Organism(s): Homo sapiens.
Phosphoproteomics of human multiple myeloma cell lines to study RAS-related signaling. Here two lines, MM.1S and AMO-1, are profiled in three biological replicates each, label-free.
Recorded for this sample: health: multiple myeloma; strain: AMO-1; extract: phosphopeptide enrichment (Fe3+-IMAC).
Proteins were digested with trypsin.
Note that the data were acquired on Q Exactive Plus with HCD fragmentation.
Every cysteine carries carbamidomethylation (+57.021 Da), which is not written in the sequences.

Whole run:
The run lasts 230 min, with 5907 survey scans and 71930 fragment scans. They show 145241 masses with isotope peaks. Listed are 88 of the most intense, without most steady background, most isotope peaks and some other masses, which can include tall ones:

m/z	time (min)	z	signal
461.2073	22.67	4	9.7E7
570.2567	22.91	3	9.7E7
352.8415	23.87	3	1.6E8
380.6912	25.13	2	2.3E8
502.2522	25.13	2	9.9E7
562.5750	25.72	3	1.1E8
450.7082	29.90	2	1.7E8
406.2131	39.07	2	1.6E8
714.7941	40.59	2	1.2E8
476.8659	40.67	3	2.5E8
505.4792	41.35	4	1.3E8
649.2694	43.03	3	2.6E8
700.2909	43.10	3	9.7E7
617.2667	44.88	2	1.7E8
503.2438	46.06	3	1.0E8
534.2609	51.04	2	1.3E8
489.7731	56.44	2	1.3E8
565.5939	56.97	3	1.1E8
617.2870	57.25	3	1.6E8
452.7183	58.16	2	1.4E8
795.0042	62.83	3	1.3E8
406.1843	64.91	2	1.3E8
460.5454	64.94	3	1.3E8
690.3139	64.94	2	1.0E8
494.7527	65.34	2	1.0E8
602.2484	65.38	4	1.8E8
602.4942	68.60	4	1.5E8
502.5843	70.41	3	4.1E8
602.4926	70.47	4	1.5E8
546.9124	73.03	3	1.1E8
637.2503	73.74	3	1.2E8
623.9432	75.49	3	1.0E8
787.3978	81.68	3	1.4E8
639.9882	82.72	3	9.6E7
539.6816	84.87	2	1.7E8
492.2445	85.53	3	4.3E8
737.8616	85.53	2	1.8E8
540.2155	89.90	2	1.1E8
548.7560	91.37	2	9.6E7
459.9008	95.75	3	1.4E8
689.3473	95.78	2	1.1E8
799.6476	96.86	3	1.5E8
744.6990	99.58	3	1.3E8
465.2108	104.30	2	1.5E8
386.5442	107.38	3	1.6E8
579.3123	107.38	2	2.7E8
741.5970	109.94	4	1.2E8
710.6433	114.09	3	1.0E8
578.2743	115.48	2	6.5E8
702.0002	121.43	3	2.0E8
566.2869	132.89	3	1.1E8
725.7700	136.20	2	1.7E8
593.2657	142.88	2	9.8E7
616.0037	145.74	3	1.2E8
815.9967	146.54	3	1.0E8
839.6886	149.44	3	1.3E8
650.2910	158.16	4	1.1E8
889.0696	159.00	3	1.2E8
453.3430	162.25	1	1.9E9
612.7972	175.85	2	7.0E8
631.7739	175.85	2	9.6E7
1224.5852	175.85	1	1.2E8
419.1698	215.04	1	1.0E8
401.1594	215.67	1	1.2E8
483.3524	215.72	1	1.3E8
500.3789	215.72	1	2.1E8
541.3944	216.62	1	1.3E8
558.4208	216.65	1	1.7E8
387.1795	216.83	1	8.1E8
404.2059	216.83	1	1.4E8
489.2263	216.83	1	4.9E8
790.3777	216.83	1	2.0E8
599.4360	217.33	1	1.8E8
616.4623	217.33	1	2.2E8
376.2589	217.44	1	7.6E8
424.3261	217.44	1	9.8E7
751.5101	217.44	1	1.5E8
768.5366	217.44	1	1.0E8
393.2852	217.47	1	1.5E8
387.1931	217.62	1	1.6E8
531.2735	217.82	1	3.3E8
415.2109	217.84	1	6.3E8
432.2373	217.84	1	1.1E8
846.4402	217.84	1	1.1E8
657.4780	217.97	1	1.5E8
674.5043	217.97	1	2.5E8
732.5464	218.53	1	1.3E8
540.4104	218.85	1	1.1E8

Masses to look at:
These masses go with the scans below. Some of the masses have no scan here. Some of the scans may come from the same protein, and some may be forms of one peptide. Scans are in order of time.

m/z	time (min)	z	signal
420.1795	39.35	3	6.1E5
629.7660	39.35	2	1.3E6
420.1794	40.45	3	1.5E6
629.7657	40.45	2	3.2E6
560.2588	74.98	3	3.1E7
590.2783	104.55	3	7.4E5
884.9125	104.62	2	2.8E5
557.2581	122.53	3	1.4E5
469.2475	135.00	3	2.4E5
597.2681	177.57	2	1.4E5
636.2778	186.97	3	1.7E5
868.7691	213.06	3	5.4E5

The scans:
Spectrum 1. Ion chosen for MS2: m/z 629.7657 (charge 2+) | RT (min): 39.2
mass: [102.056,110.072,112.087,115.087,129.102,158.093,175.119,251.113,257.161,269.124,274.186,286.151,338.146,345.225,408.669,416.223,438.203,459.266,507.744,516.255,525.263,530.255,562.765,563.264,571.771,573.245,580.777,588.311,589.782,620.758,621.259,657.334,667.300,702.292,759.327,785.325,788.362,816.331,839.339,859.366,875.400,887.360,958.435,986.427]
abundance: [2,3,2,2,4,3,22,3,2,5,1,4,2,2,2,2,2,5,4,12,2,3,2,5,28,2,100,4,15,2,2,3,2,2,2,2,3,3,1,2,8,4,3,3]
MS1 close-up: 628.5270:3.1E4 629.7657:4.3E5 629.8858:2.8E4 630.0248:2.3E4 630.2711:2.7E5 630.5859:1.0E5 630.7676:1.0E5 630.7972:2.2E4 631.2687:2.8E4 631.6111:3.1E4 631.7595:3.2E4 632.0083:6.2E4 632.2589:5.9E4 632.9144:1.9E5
Annotation: 175.119 y1, 274.186 y2, 345.225 y3, 459.266 y4, 588.311 y5, 286.151 b2, 158.093 y1-NH3, 257.161 y2-NH3, 657.334 y6-H3PO4, 788.362 y7-H3PO4, 875.400 y8-H3PO4, 438.203 y8-H3PO4(2+), 516.255 y9-H3PO4(2+), 269.124 b2-NH3, 573.245 b5-H3PO4, 702.292 b6-H3PO4, 816.331 b7-H3PO4, 408.669 b7-H3PO4(2+), 887.360 b8-H3PO4, 986.427 b9-H3PO4, 102.056 a1, 580.777 precursor-H3PO4(2+), 620.758 precursor-H2O(2+), 621.259 precursor-NH3(2+), 112.087 Imm-R-NH3
Sequence: ERSMS(ph)ENAVR
Conf.: 85%
Other contenders: ERS(ph)MSENAVR (15%)
Too few site-determining ions to place the modification firmly.
From: Mitochondrial fission factor (MFF, Q9GZY8)

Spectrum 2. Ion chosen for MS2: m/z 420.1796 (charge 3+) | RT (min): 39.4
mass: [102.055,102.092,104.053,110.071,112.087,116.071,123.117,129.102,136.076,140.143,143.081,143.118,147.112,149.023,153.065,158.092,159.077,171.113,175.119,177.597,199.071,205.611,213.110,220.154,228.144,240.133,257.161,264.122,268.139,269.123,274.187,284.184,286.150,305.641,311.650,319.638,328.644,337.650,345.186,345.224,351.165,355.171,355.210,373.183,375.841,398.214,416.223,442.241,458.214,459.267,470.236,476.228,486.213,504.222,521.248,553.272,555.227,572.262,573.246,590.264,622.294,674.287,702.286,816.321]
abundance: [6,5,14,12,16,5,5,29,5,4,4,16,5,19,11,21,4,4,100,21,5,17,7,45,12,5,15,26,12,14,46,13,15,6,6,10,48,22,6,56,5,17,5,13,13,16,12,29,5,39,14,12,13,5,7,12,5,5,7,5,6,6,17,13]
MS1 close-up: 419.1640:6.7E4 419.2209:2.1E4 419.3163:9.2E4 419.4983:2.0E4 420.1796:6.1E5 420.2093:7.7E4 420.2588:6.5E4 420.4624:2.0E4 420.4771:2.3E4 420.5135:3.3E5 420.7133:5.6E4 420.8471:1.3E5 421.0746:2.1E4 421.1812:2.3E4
Same neutral mass as scan 1, in a different charge state and at about the same time. Shared peaks include that scan's b2, y1, y2, y3 and y4.
Annotation: 175.119 y1, 274.187 y2, 345.224 y3, 459.267 y4, 286.150 b2, 373.183 b3, 504.222 b4, 158.092 y1-NH3, 257.161 y2-NH3, 442.241 y4-NH3, 268.139 b2-H2O, 269.123 b2-NH3, 355.171 b3-H2O, 486.213 b4-H2O, 573.246 b5-H3PO4, 702.286 b6-H3PO4, 102.055 a1, 345.186 a3, 476.228 a4, 143.118 internal-AV-CO, 171.113 internal-AV, 104.053 Imm-M, 112.087 Imm-R-NH3
Sequence: ERSMS(ph)ENAVR
Conf.: 95%
From: Mitochondrial fission factor (MFF, Q9GZY8)

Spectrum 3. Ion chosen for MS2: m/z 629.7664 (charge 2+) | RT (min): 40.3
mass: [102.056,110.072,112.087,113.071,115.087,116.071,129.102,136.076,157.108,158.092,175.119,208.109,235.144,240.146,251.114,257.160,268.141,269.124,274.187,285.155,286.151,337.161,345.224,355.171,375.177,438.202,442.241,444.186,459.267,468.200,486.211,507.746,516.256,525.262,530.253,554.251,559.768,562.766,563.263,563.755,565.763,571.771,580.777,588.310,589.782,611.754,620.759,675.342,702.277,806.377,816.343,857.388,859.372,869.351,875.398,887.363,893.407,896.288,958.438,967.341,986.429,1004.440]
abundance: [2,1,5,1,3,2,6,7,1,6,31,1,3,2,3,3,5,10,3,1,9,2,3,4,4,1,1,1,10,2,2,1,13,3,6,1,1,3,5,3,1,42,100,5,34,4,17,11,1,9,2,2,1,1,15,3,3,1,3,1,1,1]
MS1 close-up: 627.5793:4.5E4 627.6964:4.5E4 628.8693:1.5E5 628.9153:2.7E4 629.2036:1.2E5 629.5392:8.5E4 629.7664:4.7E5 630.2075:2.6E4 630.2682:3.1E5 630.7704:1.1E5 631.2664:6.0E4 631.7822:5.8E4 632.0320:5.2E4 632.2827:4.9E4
The same neutral mass as scan 2, in a different charge state. A modification may sit on another residue here, which would move the fragments between the two sites. The peaks in common include scan 2's b2, y1, y2, y3 and y4.
Annotation: 175.119 y1, 274.187 y2, 345.224 y3, 459.267 y4, 588.310 y5, 675.342 y6, 806.377 y7, 286.151 b2, 157.108 y1-H2O, 158.092 y1-NH3, 257.160 y2-NH3, 442.241 y4-NH3, 875.398 y8-H3PO4, 438.202 y8-H3PO4(2+), 516.256 y9-H3PO4(2+), 268.141 b2-H2O, 269.124 b2-NH3, 355.171 b3-H3PO4, 486.211 b4-H3PO4, 896.288 b7-H2O, 887.363 b8-H3PO4, 967.341 b8-H2O, 444.186 b8-H3PO4(2+), 986.429 b9-H3PO4, 102.056 a1, 580.777 precursor-H3PO4(2+), 620.759 precursor-H2O(2+), 285.155 internal-NAV, 112.087 Imm-R-NH3
Sequence: ERS(ph)MSENAVR
Conf.: 99%
From: Mitochondrial fission factor (MFF, Q9GZY8)

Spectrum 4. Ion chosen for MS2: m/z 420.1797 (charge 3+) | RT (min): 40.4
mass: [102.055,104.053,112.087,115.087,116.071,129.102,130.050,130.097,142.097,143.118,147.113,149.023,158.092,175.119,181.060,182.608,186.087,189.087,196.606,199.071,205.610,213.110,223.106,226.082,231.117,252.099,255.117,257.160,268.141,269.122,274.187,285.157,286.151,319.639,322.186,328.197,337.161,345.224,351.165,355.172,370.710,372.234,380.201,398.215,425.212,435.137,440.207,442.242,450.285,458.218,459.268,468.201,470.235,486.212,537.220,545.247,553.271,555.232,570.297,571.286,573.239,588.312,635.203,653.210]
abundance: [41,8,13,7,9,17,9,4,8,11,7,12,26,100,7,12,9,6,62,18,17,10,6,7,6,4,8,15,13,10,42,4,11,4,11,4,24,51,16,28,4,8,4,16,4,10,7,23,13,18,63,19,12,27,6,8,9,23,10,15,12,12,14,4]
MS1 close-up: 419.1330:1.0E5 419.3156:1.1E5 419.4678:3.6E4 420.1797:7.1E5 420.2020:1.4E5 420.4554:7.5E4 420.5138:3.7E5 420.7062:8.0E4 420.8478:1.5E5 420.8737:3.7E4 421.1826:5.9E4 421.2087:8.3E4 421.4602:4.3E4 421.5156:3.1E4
Same precursor as scan 2. A modification may sit on another residue here, which would move the fragments between the two sites. The peaks in common include scan 2's b2, y1, y2, y3 and y4.
Annotation: 175.119 y1, 274.187 y2, 345.224 y3, 459.268 y4, 588.312 y5, 286.151 b2, 158.092 y1-NH3, 257.160 y2-NH3, 328.197 y3-NH3, 442.242 y4-NH3, 570.297 y5-H2O, 571.286 y5-NH3, 268.141 b2-H2O, 269.122 b2-NH3, 355.172 b3-H3PO4, 435.137 b3-H2O, 486.212 b4-H3PO4, 573.239 b5-H3PO4, 653.210 b5-H2O, 102.055 a1, 186.087 internal-NA, 285.157 internal-NAV, 104.053 Imm-M, 112.087 Imm-R-NH3
Sequence: ERS(ph)MSENAVR
Conf.: 95%
From: Mitochondrial fission factor (MFF, Q9GZY8)

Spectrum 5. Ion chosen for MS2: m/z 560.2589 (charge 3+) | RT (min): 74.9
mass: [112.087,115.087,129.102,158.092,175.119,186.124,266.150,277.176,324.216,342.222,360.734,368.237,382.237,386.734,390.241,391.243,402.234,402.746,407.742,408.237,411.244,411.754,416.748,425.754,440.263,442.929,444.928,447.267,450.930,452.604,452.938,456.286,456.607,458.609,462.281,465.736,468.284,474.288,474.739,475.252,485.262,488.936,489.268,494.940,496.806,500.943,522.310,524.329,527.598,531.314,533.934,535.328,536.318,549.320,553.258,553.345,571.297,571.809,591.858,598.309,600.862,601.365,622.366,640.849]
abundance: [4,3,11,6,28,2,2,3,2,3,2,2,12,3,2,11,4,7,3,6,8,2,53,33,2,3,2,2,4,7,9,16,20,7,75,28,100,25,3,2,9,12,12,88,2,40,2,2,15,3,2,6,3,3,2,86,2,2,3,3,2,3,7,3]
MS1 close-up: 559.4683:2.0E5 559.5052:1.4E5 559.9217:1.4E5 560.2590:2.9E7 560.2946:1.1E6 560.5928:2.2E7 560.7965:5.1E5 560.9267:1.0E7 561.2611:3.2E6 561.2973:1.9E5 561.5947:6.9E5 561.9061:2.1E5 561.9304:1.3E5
Annotation: -
Sequence: unknown

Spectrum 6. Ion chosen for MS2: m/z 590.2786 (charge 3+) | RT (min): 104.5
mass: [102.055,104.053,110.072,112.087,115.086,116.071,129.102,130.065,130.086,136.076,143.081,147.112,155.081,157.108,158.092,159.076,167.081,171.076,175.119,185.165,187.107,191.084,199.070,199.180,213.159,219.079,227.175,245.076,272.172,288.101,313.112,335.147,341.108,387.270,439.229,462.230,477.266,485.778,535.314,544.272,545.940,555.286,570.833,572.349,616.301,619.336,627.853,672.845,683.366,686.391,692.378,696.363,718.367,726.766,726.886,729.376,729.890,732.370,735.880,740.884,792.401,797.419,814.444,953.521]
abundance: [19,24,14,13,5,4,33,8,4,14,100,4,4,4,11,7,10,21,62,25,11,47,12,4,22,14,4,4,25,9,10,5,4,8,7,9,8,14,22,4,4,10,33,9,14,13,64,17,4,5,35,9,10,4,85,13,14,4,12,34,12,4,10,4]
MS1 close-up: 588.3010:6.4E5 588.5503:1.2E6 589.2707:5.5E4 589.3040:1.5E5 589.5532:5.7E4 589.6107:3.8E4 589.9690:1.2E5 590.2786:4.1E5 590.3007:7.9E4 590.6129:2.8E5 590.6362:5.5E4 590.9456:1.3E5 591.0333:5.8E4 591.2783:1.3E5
Annotation: 175.119 y1, 387.270 y3, 572.349 y5, 686.391 y6, 814.444 y7, 485.778 y8(2+), 535.314 y9(2+), 570.833 y10(2+), 627.853 y11(2+), 692.378 y12(2+), 219.079 b2, 157.108 y1-H2O, 158.092 y1-NH3, 797.419 y7-NH3, 953.521 y8-NH3, 477.266 y8-NH3(2+), 619.336 y11-NH3(2+), 683.366 y12-H2O(2+), 726.886 y13-H3PO4(2+), 792.401 y14-H3PO4(2+), 288.101 b3-H3PO4, 191.084 a2, 185.165 internal-LV-CO, 213.159 internal-LV, 102.055 Imm-E, 104.053 Imm-M, 112.087 Imm-R-NH3
Sequence: SMS(ph)ENAVRQNGQLVR
Conf.: 99%
From: Mitochondrial fission factor (MFF, Q9GZY8)

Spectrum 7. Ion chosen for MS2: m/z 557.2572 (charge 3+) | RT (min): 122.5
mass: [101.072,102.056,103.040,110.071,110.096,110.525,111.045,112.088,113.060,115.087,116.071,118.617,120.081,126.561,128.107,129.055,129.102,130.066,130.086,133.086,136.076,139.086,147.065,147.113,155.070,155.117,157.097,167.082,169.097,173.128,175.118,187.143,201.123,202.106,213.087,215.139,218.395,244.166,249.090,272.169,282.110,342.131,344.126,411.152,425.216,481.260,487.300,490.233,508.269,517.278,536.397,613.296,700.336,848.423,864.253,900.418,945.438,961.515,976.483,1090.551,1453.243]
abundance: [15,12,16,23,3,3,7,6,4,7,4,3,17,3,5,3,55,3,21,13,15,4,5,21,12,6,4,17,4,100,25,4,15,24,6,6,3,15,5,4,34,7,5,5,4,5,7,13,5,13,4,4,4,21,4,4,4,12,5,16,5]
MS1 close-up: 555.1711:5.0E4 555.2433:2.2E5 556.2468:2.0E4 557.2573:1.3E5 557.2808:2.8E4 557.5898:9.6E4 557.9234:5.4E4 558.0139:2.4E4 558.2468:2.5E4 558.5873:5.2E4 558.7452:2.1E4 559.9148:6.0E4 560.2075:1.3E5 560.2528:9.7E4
Annotation: 147.113 y1, 490.233 y4, 848.423 y7, 961.515 y8, 481.260 y8(2+), 1090.551 y9, 201.123 b2, 129.102 y1-H2O, 130.086 y1-NH3, 173.128 a2, 342.131 internal-PDE, 344.126 internal-PMD, 102.056 Imm-E, 112.088 Imm-R-NH3
Sequence: TVS(ph)PDEITTRPMDK
Conf.: 90%
From: Outer kinetochore KNL1 complex subunit KNL1 (KNL1, Q8NG31)

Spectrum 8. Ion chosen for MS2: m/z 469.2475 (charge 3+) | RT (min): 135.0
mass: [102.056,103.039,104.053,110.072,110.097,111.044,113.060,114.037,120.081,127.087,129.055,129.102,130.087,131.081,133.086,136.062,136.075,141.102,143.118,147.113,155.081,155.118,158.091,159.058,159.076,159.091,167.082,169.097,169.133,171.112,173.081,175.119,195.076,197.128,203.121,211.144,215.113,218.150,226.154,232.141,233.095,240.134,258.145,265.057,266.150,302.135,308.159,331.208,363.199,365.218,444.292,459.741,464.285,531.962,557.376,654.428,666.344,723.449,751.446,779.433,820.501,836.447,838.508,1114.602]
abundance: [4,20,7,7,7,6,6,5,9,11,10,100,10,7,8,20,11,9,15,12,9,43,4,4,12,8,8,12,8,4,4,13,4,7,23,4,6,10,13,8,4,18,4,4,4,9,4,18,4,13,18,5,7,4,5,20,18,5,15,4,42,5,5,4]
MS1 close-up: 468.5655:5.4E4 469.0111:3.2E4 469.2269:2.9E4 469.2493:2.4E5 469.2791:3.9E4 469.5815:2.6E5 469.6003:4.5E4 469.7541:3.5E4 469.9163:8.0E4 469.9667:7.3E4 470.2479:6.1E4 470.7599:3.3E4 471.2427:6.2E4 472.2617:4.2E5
Annotation: 175.119 y1, 232.141 y2, 331.208 y3, 444.292 y4, 557.376 y5, 654.428 y6, 459.741 y8(2+), 158.091 y1-NH3, 215.113 y2-NH3, 723.449 y7-H3PO4, 820.501 y8-H3PO4, 203.121 a2, 102.056 Imm-E, 104.053 Imm-M
Sequence: VMEKPS(ph)PLLVGR
Conf.: 99%
From: Ras GTPase-activating protein-binding protein 1 (G3BP1, Q13283) (or a close relative)
Likely interfering peptide: TGISDVFAK/2 at m/z 469.25, with 147.113 y1, 159.076 b2, 218.150 y2, 365.218 y3, 464.285 y4, 666.344 y6, 779.433 y7, 836.447 y8

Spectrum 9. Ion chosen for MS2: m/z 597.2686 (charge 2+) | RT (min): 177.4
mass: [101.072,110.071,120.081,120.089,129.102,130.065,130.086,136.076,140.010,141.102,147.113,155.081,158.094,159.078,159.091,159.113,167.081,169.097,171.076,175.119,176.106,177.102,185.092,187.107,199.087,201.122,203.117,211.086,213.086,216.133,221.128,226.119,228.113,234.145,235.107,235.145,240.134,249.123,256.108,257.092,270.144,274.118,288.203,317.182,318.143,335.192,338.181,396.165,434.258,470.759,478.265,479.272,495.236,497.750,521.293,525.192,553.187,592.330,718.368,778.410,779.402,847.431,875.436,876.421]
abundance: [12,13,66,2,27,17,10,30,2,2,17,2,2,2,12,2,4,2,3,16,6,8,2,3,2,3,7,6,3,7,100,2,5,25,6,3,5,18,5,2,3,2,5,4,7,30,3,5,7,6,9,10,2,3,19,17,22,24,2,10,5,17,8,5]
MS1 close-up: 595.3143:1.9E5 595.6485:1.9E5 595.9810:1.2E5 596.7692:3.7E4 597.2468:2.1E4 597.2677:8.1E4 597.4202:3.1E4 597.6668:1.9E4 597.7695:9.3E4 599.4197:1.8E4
Annotation: 147.113 y1, 234.145 y2, 335.192 y3, 434.258 y4, 521.293 y5, 592.330 y6, 778.410 y7, 249.123 b2, 129.102 y1-H2O, 130.086 y1-NH3, 216.133 y2-H2O, 317.182 y3-H2O, 847.431 y8-H3PO4, 497.750 y9-H3PO4(2+), 318.143 b3-H3PO4, 221.128 a2, 159.078 internal-AS, 159.113 internal-SV-CO, 169.097 internal-SV-H2O, 187.107 internal-SV, 201.122 internal-VT, 120.081 Imm-F, 159.091 Imm-W
Sequence: TFS(ph)WASVTSK
Conf.: 99%
From: Ras GTPase-activating protein-binding protein 1 (G3BP1, Q13283)

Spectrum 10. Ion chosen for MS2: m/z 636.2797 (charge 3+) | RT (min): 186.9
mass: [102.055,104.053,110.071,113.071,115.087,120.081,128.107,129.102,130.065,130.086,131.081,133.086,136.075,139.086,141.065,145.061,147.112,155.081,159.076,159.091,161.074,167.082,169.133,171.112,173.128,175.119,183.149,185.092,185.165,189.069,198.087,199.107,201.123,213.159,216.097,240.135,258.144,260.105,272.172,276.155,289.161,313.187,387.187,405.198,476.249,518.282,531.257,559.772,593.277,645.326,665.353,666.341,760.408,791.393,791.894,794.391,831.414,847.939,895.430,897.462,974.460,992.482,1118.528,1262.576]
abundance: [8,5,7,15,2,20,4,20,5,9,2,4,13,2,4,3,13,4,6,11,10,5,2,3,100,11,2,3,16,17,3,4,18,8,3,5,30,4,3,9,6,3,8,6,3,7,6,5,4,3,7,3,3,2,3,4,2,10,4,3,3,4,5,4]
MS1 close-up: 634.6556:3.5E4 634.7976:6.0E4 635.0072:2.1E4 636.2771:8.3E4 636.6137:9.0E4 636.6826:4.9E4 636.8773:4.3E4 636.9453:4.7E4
Annotation: 147.112 y1, 131.081 y2(2+), 258.144 b2, 1262.576 b11, 129.102 y1-H2O, 130.086 y1-NH3, 240.135 b2-H2O, 102.055 Imm-E, 120.081 Imm-F
Sequence: KEVNFSVDQNTSS(ph)ENK isolated at M+1
Conf.: 10%
Other contenders: KEVNFSVDQNTS(ph)SENK isolated at M+1 (10%); KEVNFSVDQNT(ph)SSENK isolated at M+1 (5%)
Too few site-determining ions to place the modification firmly.
From: Outer kinetochore KNL1 complex subunit KNL1 (KNL1, Q8NG31), if the peptide is right

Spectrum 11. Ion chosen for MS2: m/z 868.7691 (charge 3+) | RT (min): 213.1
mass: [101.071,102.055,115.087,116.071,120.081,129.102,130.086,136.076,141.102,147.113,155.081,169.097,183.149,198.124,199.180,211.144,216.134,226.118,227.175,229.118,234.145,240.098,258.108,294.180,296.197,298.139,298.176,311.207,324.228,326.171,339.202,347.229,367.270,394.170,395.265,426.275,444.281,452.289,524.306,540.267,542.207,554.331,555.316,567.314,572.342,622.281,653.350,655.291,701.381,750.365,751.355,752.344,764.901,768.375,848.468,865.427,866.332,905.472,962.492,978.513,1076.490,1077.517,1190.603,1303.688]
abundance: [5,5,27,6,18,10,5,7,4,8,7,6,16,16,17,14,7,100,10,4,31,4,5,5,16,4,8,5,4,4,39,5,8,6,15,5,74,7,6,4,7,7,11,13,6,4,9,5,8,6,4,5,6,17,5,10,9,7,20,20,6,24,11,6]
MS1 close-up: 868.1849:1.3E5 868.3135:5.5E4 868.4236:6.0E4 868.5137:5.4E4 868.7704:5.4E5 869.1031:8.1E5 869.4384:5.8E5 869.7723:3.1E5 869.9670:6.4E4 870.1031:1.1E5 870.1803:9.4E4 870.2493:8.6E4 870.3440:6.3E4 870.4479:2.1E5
Annotation: 147.113 y1, 234.145 y2, 347.229 y3, 444.281 y4, 572.342 y5, 701.381 y6, 905.472 y8, 962.492 y9, 1077.517 y10, 1190.603 y11, 1303.688 y12, 764.901 y14(2+), 227.175 b2, 394.170 b3, 622.281 b5, 1076.490 b9, 129.102 y1-H2O, 130.086 y1-NH3, 216.134 y2-H2O, 426.275 y4-H2O, 554.331 y5-H2O, 555.316 y5-NH3, 296.197 b3-H3PO4, 395.265 b4-H3PO4, 524.306 b5-H3PO4, 653.350 b6-H3PO4, 768.375 b7-H3PO4, 865.427 b8-H3PO4, 978.513 b9-H3PO4, 199.180 a2, 183.149 internal-PL-CO, 198.124 internal-PQ-CO, 211.144 internal-PL, 226.118 internal-PQ, 229.118 internal-VE, 240.098 internal-EQ-H2O, 258.108 internal-EQ, 298.176 internal-PLS, 326.171 internal-DPL, 339.202 internal-LPQ, 452.289 internal-LPQL, 567.314 internal-PQLLD, 101.071 Imm-Q, 102.055 Imm-E, 120.081 Imm-F
Sequence: IIS(ph)VEEDPLPQLLDGGFEQPLSK
Conf.: 99%
From: EF-hand calcium-binding domain-containing protein 4B (CRACR2A, Q9BSW2)

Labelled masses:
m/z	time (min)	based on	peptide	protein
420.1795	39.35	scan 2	ERSMS(ph)ENAVR	MFF
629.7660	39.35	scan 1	ERSMS(ph)ENAVR (site uncertain)	MFF
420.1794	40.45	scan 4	ERS(ph)MSENAVR	MFF
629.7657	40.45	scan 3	ERS(ph)MSENAVR	MFF
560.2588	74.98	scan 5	unlabelled	-
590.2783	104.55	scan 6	SMS(ph)ENAVRQNGQLVR	MFF
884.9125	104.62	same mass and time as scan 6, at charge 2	SMS(ph)ENAVRQNGQLVR	MFF
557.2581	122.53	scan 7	TVS(ph)PDEITTRPMDK	KNL1
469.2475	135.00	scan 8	VMEKPS(ph)PLLVGR	G3BP1 (or a close relative)
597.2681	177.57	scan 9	TFS(ph)WASVTSK	G3BP1
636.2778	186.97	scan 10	KEVNFSVDQNTSS(ph)ENK isolated at M+1 (only a guess)	KNL1, if the peptide is right
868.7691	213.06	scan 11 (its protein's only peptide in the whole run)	IIS(ph)VEEDPLPQLLDGGFEQPLSK	CRACR2A (rests on one peptide)

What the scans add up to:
- Scans 1, 2, 3, 4 and 6: 2 peptides of Mitochondrial fission factor (MFF, Q9GZY8). These scans cover residues 153-169 of its 342 residues.
- Scans 8 and 9: 2 peptides of Ras GTPase-activating protein-binding protein 1 (G3BP1, Q13283). These scans cover residues 2-13 and 248-257 of its 466 residues. 1 of the peptides could also come from a close relative.